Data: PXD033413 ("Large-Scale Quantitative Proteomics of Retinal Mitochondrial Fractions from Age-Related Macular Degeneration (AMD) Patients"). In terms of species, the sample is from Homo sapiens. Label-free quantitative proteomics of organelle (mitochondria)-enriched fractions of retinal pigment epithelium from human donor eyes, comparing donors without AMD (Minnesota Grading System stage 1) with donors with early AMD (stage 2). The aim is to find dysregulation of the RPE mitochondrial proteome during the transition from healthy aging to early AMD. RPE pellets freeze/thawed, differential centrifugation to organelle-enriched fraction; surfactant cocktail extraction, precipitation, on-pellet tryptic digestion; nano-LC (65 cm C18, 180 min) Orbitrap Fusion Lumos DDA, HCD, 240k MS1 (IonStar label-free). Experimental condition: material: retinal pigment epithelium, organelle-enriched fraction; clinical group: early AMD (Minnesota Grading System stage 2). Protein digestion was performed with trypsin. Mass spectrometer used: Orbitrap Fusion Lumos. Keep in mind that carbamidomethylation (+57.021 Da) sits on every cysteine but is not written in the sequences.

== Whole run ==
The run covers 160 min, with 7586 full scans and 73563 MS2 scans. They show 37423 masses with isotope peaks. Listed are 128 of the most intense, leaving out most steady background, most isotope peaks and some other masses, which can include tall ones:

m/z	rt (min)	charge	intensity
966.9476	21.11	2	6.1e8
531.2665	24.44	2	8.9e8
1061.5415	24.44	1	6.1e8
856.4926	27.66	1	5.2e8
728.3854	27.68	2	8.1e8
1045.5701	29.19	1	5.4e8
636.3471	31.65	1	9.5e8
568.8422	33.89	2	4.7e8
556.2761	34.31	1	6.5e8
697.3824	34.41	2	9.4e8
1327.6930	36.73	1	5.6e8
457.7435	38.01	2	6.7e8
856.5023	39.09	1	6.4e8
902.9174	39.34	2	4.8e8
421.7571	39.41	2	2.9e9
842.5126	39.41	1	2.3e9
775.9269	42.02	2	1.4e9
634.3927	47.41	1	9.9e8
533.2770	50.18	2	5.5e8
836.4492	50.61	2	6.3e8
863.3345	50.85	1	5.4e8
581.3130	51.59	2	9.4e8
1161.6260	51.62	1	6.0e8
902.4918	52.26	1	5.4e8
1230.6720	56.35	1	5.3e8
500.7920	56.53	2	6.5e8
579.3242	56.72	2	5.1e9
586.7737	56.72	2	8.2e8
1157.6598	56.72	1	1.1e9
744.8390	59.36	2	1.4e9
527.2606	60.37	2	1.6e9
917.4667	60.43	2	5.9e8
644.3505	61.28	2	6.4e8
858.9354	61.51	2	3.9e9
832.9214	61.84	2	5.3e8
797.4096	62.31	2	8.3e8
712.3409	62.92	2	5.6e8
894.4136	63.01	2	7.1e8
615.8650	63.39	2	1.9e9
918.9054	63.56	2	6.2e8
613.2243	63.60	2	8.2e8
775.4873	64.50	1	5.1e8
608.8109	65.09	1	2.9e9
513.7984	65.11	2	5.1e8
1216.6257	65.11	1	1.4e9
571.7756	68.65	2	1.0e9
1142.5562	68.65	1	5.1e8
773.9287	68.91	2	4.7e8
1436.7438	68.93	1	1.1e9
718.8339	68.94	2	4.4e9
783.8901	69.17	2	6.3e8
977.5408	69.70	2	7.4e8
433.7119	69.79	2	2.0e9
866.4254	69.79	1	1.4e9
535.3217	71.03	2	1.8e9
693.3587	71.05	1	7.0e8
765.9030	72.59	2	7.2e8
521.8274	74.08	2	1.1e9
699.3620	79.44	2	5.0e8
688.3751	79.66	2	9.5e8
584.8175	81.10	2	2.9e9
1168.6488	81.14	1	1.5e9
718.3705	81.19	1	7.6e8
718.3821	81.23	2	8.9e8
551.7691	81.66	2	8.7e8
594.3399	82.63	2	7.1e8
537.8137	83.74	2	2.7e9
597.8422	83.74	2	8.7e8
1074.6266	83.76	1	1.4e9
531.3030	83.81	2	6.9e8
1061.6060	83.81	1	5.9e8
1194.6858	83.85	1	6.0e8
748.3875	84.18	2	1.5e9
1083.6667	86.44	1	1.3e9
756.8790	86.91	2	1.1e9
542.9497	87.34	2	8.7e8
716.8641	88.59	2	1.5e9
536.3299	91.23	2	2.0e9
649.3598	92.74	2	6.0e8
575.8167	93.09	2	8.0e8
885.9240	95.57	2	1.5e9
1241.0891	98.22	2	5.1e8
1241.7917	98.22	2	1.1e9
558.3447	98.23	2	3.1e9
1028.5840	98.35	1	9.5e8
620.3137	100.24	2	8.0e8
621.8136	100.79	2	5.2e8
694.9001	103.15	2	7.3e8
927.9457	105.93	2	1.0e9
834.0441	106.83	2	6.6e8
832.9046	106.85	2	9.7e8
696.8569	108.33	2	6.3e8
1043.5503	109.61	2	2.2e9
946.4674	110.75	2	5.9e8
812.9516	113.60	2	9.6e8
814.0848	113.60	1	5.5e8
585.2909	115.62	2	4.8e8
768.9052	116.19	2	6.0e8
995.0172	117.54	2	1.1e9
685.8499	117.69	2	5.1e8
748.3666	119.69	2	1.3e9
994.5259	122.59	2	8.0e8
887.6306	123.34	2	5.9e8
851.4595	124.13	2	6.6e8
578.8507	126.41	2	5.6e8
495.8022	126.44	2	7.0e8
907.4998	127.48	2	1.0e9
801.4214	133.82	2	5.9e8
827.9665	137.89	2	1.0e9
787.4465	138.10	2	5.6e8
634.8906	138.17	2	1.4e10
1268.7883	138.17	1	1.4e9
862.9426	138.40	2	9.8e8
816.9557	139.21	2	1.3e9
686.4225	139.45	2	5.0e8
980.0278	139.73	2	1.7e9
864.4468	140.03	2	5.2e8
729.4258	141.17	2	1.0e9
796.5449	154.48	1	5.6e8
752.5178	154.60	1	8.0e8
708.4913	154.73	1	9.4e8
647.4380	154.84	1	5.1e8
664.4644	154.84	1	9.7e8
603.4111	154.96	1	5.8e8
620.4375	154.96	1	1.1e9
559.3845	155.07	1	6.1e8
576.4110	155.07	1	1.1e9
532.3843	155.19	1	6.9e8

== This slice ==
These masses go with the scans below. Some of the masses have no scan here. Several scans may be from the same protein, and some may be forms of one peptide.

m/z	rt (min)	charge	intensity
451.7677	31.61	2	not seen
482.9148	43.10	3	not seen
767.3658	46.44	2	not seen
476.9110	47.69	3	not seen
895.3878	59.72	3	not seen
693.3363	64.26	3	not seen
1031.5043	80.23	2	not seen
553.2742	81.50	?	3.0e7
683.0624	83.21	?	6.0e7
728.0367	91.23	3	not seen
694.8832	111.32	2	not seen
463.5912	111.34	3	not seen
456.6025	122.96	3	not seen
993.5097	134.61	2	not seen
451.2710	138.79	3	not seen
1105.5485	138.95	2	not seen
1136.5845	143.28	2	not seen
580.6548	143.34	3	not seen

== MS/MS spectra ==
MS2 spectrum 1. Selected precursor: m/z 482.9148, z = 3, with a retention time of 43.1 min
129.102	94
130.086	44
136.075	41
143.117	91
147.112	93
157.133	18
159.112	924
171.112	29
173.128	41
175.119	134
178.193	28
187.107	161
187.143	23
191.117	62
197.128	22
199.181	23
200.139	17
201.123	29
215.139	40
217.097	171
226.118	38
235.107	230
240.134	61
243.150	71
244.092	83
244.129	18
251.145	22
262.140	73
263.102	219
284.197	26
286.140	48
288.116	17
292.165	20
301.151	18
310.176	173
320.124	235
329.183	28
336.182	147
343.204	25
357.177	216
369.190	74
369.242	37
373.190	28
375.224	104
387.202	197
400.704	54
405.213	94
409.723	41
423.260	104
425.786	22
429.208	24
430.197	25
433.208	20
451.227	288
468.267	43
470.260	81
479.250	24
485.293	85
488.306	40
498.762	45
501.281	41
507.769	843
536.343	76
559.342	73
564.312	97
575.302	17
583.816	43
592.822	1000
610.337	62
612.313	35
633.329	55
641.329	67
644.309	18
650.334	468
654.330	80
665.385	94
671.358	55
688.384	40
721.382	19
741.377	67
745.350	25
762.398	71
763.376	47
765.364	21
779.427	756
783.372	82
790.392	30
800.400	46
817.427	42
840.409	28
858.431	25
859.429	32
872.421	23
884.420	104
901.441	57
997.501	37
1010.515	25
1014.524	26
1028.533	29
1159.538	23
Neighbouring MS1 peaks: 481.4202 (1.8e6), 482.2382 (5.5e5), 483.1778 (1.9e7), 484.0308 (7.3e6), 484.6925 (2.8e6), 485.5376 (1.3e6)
Peptide: FDGILTEGEGPRR
Reliability: secure
Protein: ERO1-like protein alpha (ERO1A, Q96HE7)
Ions assigned: int. GI-CO (143.12), int. GI (171.11), y1 (175.12), int. LT-CO (187.14), int. LT-H2O (197.13), int. LT (215.14), a2 (235.11), y4 2+ (243.15), int. GEG (244.09), b2 (263.10), int. GIL (284.20), int. DGI (286.14), int. TEG (288.12), b3 (320.12), y6 2+ (336.18), y7 2+ (400.70), a4 (405.21), b4 (433.21), y8 2+ (451.23), y4-NH3 (468.27), y4 (485.29), y9-H2O 2+ (498.76), y9 2+ (507.77), y10 2+ (564.31), y11-H2O 2+ (583.82), y11 2+ (592.82), y12-H2O 2+ (641.33), y12 2+ (650.33), y6-NH3 (654.33), y6 (671.36), y7-NH3 (783.37), y7 (800.40), y8-NH3 (884.42), y8 (901.44), y9-NH3 (997.50), y9 (1014.52)
Likely also present: SVNELIYK/2 at m/z 483.27, with y1 (147.11), b2 (187.11), b3 (301.15), y2 (310.18), y3 (423.26), y4 (536.34), y5 (665.39), y6 (779.43)

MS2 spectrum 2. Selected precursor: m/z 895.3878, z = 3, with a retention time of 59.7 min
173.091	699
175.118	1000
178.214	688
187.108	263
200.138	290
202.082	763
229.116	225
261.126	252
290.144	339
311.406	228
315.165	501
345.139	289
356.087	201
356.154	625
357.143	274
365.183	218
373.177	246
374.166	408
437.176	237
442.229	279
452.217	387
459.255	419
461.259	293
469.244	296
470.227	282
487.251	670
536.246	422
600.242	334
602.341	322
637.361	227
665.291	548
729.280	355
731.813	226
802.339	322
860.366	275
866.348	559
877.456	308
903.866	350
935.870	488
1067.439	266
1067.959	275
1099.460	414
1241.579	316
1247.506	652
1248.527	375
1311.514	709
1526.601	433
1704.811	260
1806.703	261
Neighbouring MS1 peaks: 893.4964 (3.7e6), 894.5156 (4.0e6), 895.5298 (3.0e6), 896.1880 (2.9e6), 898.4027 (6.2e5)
Peptide: TASNIIDVSAADSQGMEQHEYM(+15.99)DR
Reliability: secure
Protein: Ragulator complex protein LAMTOR1 (LAMTOR1, Q6IAA8)
Ions assigned: b2 (173.09), y1 (175.12), int. VS (187.11), int. SN (202.08), int. ID (229.12), y2 (290.14), int. SNI (315.17), int. SAAD (345.14), b4-H2O (356.15), b4-NH3 (357.14), b4 (374.17), y3 (437.18), a5 (459.26), b5-H2O (469.24), b5-NH3 (470.23), b5 (487.25), y4-CH4SO (536.25), y4 (600.24), y5-CH4SO (665.29), y5 (729.28), y6 (866.35), y16-CH4SO 2+ (903.87), y16 2+ (935.87), y19 2+ (1099.46), y10-CH4SO (1247.51), y10 (1311.51), y12 (1526.60)

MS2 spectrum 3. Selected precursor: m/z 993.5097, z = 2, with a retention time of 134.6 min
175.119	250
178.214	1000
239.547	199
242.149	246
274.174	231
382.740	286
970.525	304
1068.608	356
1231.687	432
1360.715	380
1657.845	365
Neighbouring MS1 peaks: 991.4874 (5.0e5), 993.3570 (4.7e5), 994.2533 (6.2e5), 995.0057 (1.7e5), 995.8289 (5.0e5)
Peptide: IQSPEAEYVDLLLNPER
Reliability: probable
Protein: ERO1-like protein alpha (ERO1A, Q96HE7)
Ions assigned: y1 (175.12), b2 (242.15), y9 (1068.61), y10 (1231.69), y11 (1360.72), y14 (1657.85)

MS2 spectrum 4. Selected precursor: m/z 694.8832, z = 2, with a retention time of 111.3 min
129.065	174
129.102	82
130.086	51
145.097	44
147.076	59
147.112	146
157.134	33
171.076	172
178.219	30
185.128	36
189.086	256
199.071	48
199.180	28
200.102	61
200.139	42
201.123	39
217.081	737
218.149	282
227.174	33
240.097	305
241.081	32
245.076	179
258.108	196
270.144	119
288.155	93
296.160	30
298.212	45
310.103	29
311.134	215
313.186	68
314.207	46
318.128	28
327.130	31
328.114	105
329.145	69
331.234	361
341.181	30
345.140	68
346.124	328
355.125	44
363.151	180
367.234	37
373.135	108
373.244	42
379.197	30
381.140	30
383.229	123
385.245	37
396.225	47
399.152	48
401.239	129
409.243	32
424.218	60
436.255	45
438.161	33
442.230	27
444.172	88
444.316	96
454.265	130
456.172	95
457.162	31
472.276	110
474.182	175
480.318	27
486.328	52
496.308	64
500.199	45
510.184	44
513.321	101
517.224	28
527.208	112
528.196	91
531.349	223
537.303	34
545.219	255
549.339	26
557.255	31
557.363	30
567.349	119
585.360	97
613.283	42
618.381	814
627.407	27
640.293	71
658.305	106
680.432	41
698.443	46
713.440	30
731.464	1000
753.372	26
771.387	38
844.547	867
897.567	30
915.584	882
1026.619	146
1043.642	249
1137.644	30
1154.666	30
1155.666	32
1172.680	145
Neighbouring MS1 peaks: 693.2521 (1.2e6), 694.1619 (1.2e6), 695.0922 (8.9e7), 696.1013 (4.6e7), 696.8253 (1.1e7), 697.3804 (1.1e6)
Peptide: TDEQALLSSILAK
Reliability: secure
Protein: Ragulator complex protein LAMTOR1 (LAMTOR1, Q6IAA8)
Ions assigned: y1-H2O (129.10), y1-NH3 (130.09), y1 (147.11), int. AL-CO (157.13), int. AL (185.13), a2 (189.09), b2-H2O (199.07), int. LL-CO (199.18), int. QA (200.10), y2-H2O (200.14), y2-NH3 (201.12), b2 (217.08), y2 (218.15), int. LL (227.17), int. EQ-H2O (240.10), int. DE (245.08), int. EQ (258.11), int. LSS-H2O (270.14), int. LSS (288.16), int. ALL (298.21), int. EQA-H2O (311.13), int. QAL (313.19), y3-NH3 (314.21), a3 (318.13), b3-H2O (328.11), int. EQA (329.15), y3 (331.23), b3 (346.12), int. DEQ-H2O (355.13), int. DEQ (373.14), int. ALLS (385.25), int. LLSS (401.24), int. EQAL (442.23), int. DEQA (444.17), y4 (444.32), b4-H2O (456.17), b4 (474.18), y10-H2O 2+ (513.32), a5 (517.22), b5-H2O (527.21), b5-NH3 (528.20), y5 (531.35), b5 (545.22), y6 (618.38), b6-H2O (640.29), b6 (658.31), y7 (731.46), b7-H2O (753.37), b7 (771.39), y8 (844.55), y9-H2O (897.57), y9 (915.58), y10-NH3 (1026.62), y10 (1043.64), y11-H2O (1154.67), y11-NH3 (1155.67), y11 (1172.68)

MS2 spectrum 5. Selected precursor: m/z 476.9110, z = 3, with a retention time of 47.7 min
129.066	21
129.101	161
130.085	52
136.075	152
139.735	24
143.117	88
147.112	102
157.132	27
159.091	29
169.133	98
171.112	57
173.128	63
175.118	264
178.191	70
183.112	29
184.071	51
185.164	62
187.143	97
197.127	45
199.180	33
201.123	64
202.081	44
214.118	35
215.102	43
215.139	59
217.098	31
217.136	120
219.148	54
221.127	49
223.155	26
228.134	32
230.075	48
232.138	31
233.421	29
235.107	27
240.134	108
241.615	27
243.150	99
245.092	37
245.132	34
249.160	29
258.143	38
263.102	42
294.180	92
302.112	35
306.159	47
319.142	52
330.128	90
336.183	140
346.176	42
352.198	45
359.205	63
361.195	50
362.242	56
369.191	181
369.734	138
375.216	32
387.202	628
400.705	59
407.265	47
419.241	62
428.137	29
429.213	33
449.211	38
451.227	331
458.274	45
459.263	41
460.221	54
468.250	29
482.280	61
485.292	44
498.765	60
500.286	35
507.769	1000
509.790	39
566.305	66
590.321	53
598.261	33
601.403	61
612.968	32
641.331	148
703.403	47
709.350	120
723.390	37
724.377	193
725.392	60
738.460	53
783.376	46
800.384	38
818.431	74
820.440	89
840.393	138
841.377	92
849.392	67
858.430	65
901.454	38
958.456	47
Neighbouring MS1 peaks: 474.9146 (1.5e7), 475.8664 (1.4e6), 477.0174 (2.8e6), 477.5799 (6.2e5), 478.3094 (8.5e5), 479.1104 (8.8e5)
Compared with scan 1, this peptide measures about 18.01 Da lighter. Shared peaks include scan 1's y1, y4, y4 2+, y6 2+, y7 2+, y8, y8 2+ and y9 2+. Moved by the same mass, divided by the ion's charge: scan 1's b2 to 245.09, b3 to 302.11, y12 2+ to 641.33.
Peptide: FD(-18.01)GILTEGEGPRR
Reliability: favoured
Protein: ERO1-like protein alpha (ERO1A, Q96HE7), if the peptide is right
Ions assigned: y1 (175.12), a2 (217.10), y4 2+ (243.15), b2 (245.09), b3 (302.11), y6 2+ (336.18), y7 2+ (400.71), y8 2+ (451.23), y4 (485.29), y9-H2O 2+ (498.77), y9 2+ (507.77), y12 2+ (641.33), y7-NH3 (783.38), y8 (901.45)

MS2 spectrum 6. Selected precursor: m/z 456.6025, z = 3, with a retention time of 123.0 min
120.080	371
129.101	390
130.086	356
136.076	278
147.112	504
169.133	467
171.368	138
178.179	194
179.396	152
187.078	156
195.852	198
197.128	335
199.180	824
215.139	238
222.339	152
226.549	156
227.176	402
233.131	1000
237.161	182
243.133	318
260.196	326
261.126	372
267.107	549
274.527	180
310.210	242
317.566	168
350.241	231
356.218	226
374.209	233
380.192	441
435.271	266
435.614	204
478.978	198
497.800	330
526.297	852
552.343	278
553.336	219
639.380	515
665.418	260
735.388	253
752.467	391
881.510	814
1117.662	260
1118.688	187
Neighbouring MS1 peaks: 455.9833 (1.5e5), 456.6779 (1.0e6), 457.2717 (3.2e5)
Peptide: M(+15.99)LLLEILHEIK
Reliability: secure
Protein: ERO1-like protein alpha (ERO1A, Q96HE7)
Ions assigned: y1-H2O (129.10), y1-NH3 (130.09), y1 (147.11), b2-CH4SO (197.13), a2 (233.13), y2 (260.20), b2 (261.13), b3-CH4SO (310.21), int. LLE (356.22), b3 (374.21), int. LHE (380.19), precursor-CH4SO 3+ (435.27), y8 2+ (497.80), y4 (526.30), y5 (639.38), b6-CH4SO (665.42), y6 (752.47), y7 (881.51)

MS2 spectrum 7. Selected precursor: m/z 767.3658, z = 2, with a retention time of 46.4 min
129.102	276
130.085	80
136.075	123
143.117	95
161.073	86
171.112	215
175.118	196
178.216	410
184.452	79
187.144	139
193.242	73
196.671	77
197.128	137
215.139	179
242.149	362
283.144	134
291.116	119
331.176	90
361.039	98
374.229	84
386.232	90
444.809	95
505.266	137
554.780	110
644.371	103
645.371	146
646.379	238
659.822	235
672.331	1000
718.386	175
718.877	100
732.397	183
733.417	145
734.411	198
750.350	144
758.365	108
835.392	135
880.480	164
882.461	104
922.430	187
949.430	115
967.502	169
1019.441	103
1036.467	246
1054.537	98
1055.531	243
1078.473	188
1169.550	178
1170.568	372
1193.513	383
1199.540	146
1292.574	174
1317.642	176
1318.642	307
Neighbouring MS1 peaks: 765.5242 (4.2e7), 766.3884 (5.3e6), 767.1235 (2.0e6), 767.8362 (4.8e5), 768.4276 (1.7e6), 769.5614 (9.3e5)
Peptide: LGAVDESLS(+27.99)EETQK
Reliability: uncertain
Alternatives: LGAVDES(+27.99)LSEETQK (uncertain)
These differ only in where the modification sits.
Protein: ERO1-like protein alpha (ERO1A, Q96HE7)
Ions assigned, assuming the first: y1-H2O (129.10), y1-NH3 (130.09), a2 (143.12), b2 (171.11), b3 (242.15), y4 (505.27), b7 (672.33), precursor-H2O 2+ (758.37), y8 (949.43), y9 (1078.47), y10 (1193.51), y11 (1292.57)

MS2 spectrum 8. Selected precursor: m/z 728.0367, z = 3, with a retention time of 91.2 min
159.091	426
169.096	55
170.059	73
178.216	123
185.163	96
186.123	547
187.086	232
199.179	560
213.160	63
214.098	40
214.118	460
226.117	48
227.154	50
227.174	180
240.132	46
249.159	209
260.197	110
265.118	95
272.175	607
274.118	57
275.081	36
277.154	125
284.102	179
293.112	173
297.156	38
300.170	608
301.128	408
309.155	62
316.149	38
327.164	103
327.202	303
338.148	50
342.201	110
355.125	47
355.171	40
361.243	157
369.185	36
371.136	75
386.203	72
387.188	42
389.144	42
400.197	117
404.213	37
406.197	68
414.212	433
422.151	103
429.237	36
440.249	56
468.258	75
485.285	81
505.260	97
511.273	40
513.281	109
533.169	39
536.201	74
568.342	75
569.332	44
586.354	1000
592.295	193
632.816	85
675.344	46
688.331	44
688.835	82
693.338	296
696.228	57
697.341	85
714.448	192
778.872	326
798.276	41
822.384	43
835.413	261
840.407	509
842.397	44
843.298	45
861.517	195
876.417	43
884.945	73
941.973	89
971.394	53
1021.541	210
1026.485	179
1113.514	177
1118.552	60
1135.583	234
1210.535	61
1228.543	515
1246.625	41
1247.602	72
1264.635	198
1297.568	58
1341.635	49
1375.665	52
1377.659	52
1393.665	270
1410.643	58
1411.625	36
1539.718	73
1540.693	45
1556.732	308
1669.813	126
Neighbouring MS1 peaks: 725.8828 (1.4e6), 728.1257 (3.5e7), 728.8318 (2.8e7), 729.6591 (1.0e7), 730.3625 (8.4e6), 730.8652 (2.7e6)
Peptide: IWNVIYEENCFKPQTIK
Reliability: secure
Protein: ERO1-like protein alpha (ERO1A, Q96HE7)
Ions assigned: immonium W (159.09), int. VI-CO (185.16), int. NV-CO (186.12), int. VI (213.16), int. NV (214.12), int. PQ (226.12), int. IY-CO (249.16), y2 (260.20), int. YE-CO (265.12), a2 (272.18), int. NC (275.08), int. IY (277.15), int. YE (293.11), b2 (300.17), int. WN (301.13), int. PQT-H2O (309.16), int. PQT (327.16), int. NVI (327.20), y3 (361.24), int. WNV (400.20), int. IYE (406.20), b3 (414.21), int. YEE (422.15), int. PQTI (440.25), a4 (485.29), int. VIYE (505.26), y8 2+ (511.27), b4 (513.28), y5-H2O (568.34), y5-NH3 (569.33), y5 (586.35), y10 2+ (632.82), y11-H2O 2+ (688.33), y11-NH3 2+ (688.84), y11 2+ (697.34), y6 (714.45), y12 2+ (778.87), y13 2+ (835.41), y7 (861.52), y14 2+ (884.95), y15 2+ (941.97), y8 (1021.54), y16-NH3 2+ (1026.49), y9-NH3 (1118.55), y9 (1135.58), y10-H2O (1246.63), y10-NH3 (1247.60), y10 (1264.64), y11-H2O (1375.67), y11 (1393.67), y12-NH3 (1539.72), y12 (1556.73), y13 (1669.81)

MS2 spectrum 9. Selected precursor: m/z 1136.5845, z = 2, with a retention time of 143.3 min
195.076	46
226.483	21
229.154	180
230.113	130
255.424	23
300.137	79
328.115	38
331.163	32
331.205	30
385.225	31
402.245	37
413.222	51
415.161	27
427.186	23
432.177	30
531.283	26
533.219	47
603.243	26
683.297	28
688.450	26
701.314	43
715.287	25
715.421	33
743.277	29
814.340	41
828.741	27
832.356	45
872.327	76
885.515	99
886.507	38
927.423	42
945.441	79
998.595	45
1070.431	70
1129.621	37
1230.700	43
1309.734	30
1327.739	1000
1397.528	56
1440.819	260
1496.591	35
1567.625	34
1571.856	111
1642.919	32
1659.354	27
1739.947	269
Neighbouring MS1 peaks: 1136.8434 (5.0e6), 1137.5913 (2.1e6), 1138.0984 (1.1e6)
Peptide: TQTSDPAMLPTMIGLLAEAGVR
Reliability: secure
Protein: D-3-phosphoglycerate dehydrogenase (PHGDH, O43175)
Ions assigned: b2 (230.11), int. PAM (300.14), b3 (331.16), y3 (331.21), y4-NH3 (385.23), y4 (402.25), int. PAML (413.22), int. DPAM (415.16), y5 (531.28), b5 (533.22), b7-H2O (683.30), b7 (701.31), y7 (715.42), b8-H2O (814.34), b8 (832.36), y9 (885.52), b9-H2O (927.42), b9 (945.44), y10 (998.60), y11 (1129.62), y12 (1230.70), y13-H2O (1309.73), y13 (1327.74), y14 (1440.82), y15 (1571.86), y16 (1642.92), y17 (1739.95)

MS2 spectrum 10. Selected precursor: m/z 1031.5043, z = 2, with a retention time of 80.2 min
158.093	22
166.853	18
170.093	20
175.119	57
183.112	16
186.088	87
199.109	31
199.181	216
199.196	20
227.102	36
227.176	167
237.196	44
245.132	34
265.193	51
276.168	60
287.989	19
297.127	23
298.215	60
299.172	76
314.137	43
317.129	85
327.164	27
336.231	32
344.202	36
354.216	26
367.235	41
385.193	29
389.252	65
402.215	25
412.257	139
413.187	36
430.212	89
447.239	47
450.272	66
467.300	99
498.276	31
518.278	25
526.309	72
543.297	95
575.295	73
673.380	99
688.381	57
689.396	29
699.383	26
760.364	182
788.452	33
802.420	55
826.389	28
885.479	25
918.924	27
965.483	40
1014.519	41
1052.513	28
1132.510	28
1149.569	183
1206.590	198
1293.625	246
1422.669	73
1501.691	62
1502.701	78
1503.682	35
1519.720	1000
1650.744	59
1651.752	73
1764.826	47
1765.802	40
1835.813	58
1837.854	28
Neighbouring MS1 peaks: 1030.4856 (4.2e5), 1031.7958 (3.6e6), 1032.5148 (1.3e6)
Peptide: LIANMPESGPSYEFHLTR
Reliability: secure
Protein: ERO1-like protein alpha (ERO1A, Q96HE7)
Ions assigned: y1-NH3 (158.09), y1 (175.12), int. AN (186.09), int. PE-CO (199.11), a2 (199.18), int. PE (227.10), b2 (227.18), y2 (276.17), b3 (298.22), int. IAN (299.17), int. PES (314.14), int. ANM (317.13), y3 (389.25), b4 (412.26), int. IANM (430.21), y4 (526.31), b5 (543.30), y9 2+ (575.30), y5 (673.38), y13 2+ (760.36), y6 (802.42), y7 (965.48), y8 (1052.51), y9 (1149.57), y10 (1206.59), y11 (1293.63), y12 (1422.67), y13-NH3 (1502.70), y13 (1519.72), y14 (1650.74), y14 isotope (1651.75), y15 (1764.83)

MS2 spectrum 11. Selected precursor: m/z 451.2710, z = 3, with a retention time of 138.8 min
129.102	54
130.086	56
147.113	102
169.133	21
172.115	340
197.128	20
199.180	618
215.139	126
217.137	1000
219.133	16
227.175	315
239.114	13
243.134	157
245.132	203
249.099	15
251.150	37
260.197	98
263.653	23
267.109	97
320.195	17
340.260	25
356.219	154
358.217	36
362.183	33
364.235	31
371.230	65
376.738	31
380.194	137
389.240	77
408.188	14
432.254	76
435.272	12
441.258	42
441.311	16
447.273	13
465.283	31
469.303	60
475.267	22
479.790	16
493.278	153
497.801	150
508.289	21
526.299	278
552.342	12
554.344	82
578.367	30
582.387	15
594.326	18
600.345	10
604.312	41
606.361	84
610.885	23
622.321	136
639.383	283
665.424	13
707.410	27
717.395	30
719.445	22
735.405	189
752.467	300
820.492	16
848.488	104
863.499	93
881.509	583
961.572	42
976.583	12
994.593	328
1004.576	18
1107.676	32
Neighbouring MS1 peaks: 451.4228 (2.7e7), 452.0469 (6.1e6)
Compared with scan 6, this peptide measures about 15.99 Da lighter. Shared peaks include scan 6's y1, y2, y4, y5, y6, y7 and y8 2+. Moved by the same mass: that scan's b2 to 245.13, b3 to 358.22.
Peptide: MLLLEILHEIK
Reliability: secure
Protein: ERO1-like protein alpha (ERO1A, Q96HE7)
Ions assigned: y1-H2O (129.10), y1-NH3 (130.09), y1 (147.11), int. LL-CO (199.18), int. LE-CO (215.14), a2 (217.14), int. LL (227.18), int. HE-CO (239.11), int. LE (243.13), b2 (245.13), int. HE-H2O (249.10), int. LH (251.15), y2 (260.20), y4 2+ (263.65), int. HE (267.11), y5 2+ (320.20), int. LLL (340.26), int. LLE (356.22), b3 (358.22), int. LHE-H2O (362.18), int. ILH (364.24), y3-H2O (371.23), y6 2+ (376.74), int. LHE (380.19), y3 (389.24), y7-H2O 2+ (432.25), y7 2+ (441.26), int. LLLE (469.30), int. EILH (493.28), y8 2+ (497.80), y4-H2O (508.29), y4 (526.30), y9 2+ (554.34), b5 (600.35), y10 2+ (610.89), y5 (639.38), y6 (752.47), y7-H2O (863.50), y7 (881.51), y8-H2O (976.58), y8 (994.59), y9 (1107.68)

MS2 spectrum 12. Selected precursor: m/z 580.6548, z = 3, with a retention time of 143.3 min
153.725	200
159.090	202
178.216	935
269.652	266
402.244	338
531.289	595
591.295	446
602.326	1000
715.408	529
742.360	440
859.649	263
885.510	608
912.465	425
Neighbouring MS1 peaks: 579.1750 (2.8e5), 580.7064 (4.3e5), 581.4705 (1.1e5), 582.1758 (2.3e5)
Relative to scan 9, the neutral mass is about 532.21 Da lighter. Recurring here: that scan's y4, y5, y7 and y9.
Peptide: PAMLPTMIGLLAEAGVR
Reliability: probable
Protein: D-3-phosphoglycerate dehydrogenase (PHGDH, O43175)
Ions assigned: y4 (402.24), y5 (531.29), y6 (602.33), y7 (715.41), b7 (742.36), y9 (885.51), b9 (912.47)

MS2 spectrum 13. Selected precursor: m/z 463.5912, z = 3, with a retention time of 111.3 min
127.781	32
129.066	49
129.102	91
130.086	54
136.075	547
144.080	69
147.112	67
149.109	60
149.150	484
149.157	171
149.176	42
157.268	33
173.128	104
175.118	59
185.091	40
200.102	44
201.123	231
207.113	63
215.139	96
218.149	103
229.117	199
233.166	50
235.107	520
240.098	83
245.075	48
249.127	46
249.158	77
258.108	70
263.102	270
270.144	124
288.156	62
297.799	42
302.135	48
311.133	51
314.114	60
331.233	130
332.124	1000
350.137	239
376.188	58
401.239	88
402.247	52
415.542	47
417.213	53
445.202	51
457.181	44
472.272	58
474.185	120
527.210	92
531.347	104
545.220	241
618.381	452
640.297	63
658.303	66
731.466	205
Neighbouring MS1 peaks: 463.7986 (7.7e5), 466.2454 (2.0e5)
Same neutral mass as scan 4, at another charge and at about the same time. The peaks in common include scan 4's b5, b6, y1, y2, y3, y5, y6 and y7.
Peptide: TDEQALLSSILAK
Reliability: secure
Protein: Ragulator complex protein LAMTOR1 (LAMTOR1, Q6IAA8)
Ions assigned: y1-H2O (129.10), y1-NH3 (130.09), y1 (147.11), y2-NH3 (201.12), y2 (218.15), int. LSS-H2O (270.14), int. LSS (288.16), y3 (331.23), int. LLSS (401.24), b4 (474.19), b5-H2O (527.21), y5 (531.35), b5 (545.22), y6 (618.38), b6-H2O (640.30), b6 (658.30), y7 (731.47)

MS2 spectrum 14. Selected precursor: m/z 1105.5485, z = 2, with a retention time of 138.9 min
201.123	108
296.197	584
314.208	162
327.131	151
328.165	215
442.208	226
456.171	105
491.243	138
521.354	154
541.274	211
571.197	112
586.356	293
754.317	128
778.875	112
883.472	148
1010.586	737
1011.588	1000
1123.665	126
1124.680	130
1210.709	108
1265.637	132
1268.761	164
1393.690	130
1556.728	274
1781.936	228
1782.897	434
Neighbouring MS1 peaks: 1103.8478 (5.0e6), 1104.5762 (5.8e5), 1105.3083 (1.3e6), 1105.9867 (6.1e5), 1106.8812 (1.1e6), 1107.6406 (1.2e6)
Peptide: (+27.99)-IWNVIYEENCFKPQTIK
Reliability: outside chance
Protein: ERO1-like protein alpha (ERO1A, Q96HE7), if the peptide is right
Ions assigned: b2 (328.17), b3 (442.21), b4 (541.27), y5 (586.36), y12 2+ (778.88), y11 (1393.69), y12 (1556.73)

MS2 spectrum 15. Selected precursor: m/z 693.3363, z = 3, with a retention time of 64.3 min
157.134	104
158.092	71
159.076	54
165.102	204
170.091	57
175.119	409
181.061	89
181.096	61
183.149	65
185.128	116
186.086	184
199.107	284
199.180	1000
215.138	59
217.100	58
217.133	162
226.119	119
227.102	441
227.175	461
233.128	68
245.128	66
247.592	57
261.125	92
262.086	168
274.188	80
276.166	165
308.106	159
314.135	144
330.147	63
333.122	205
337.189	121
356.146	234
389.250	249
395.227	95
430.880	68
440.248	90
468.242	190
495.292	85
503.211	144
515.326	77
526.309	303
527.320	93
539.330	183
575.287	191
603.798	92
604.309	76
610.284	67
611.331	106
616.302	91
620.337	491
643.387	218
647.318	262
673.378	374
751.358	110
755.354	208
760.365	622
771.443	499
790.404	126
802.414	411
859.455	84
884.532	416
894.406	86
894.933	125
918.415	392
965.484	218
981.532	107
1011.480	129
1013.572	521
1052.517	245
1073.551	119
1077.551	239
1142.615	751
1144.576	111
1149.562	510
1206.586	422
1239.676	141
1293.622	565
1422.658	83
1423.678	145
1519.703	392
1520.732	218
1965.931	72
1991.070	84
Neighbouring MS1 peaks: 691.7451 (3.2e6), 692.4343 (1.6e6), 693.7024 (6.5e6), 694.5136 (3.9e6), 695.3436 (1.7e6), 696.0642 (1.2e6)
Against scan 10, the neutral mass is about 15.99 Da heavier. Recurring here: scan 10's y8, y9, y9 2+, y10, y11, y12, y13 and y13 2+.
Peptide: LIANM(+15.99)PESGPSYEFHLTR
Reliability: secure
Protein: ERO1-like protein alpha (ERO1A, Q96HE7)
Ions assigned: int. IA-CO (157.13), y1-NH3 (158.09), y1 (175.12), int. IA (185.13), int. AN (186.09), int. PE-CO (199.11), a2 (199.18), int. LT (215.14), int. PE (227.10), b2 (227.18), int. NM(+15.99) (262.09), y2 (276.17), int. PES (314.14), int. ANM(+15.99) (333.12), y5 2+ (337.19), y3 (389.25), b4-NH3 (395.23), b5-CH4SO (495.29), y4 (526.31), y9 2+ (575.29), y10 2+ (603.80), y11 2+ (647.32), y5 (673.38), y13-H2O 2+ (751.36), y13 2+ (760.37), y6 (802.41), y7 (965.48), y8 (1052.52), y9 (1149.56), y10 (1206.59), y11 (1293.62), y12 (1422.66), y13 (1519.70)
Likely also present: FPEEIQQQIVR/2 at m/z 693.87, with b2 (245.13), y2 (274.19), b4 (503.21), y4 (515.33), y5 (643.39), y6 (771.44), y7 (884.53), y8 (1013.57), y9 (1142.62)

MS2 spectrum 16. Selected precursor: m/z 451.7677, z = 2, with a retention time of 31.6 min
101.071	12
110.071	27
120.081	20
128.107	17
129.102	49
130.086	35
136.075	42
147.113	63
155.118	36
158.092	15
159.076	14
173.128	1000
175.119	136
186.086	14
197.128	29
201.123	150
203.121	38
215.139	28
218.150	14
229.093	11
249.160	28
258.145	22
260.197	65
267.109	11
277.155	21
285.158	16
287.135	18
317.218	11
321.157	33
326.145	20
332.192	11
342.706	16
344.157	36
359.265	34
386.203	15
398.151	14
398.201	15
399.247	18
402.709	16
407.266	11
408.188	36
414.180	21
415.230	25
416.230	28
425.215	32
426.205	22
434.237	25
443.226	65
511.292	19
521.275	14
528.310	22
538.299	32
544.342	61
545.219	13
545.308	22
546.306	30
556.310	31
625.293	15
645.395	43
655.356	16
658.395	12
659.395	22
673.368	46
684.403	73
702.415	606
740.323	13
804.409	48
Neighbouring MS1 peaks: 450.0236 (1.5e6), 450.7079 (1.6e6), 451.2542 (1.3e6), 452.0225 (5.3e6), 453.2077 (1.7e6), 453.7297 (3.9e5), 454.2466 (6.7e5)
Peptide: SLGTGQVIK
Reliability: secure
Protein: Peptidyl-prolyl cis-trans isomerase FKBP2 (FKBP2, P26885)
Ions assigned: immonium Q (101.07), y1-H2O (129.10), y1-NH3 (130.09), y1 (147.11), int. GQ-CO (158.09), int. GT (159.08), a2 (173.13), int. GQ (186.09), b2 (201.12), b3 (258.15), y2 (260.20), int. GQV (285.16), int. TGQ (287.14), y7-H2O 2+ (342.71), int. GTGQ (344.16), y3 (359.27), int. TGQV (386.20), b5-H2O (398.20), y8-H2O 2+ (399.25), y5 (544.34), y6 (645.40), y7-H2O (684.40), y7 (702.42)

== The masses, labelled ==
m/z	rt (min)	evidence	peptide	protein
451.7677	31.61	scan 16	SLGTGQVIK	FKBP2
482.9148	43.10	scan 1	FDGILTEGEGPRR	ERO1A
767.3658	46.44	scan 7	LGAVDESLS(+27.99)EETQK (site uncertain)	ERO1A
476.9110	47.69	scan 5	FD(-18.01)GILTEGEGPRR (uncertain)	ERO1A, if the peptide is right
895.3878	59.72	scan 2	TASNIIDVSAADSQGMEQHEYM(+15.99)DR	LAMTOR1
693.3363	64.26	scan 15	LIANM(+15.99)PESGPSYEFHLTR	ERO1A
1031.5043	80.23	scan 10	LIANMPESGPSYEFHLTR	ERO1A
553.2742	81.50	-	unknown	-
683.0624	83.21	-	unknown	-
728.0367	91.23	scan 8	IWNVIYEENCFKPQTIK	ERO1A
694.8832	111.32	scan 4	TDEQALLSSILAK	LAMTOR1
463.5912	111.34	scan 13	TDEQALLSSILAK	LAMTOR1
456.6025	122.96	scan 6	M(+15.99)LLLEILHEIK	ERO1A
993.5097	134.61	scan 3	IQSPEAEYVDLLLNPER	ERO1A
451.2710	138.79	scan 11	MLLLEILHEIK	ERO1A
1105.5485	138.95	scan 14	(+27.99)-IWNVIYEENCFKPQTIK (only a guess)	ERO1A, if the peptide is right
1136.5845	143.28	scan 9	TQTSDPAMLPTMIGLLAEAGVR	PHGDH
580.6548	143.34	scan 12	PAMLPTMIGLLAEAGVR	PHGDH

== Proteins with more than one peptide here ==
- Scans 1, 3, 6, 7, 8, 10, 11 and 15: 6 peptides of ERO1-like protein alpha (ERO1A, Q96HE7). These scans cover residues 137-150, 171-187, 199-215, 288-300, 342-352 and 420-437 of its 468 residues. Scans 5 and 14 may belong here too.
- Scans 2, 4 and 13: 2 peptides of Ragulator complex protein LAMTOR1 (LAMTOR1, Q6IAA8). These scans cover residues 48-84 of its 161 residues.
- Scans 9 and 12: 2 peptides of D-3-phosphoglycerate dehydrogenase (PHGDH, O43175). These scans cover residues 470-491 of its 533 residues.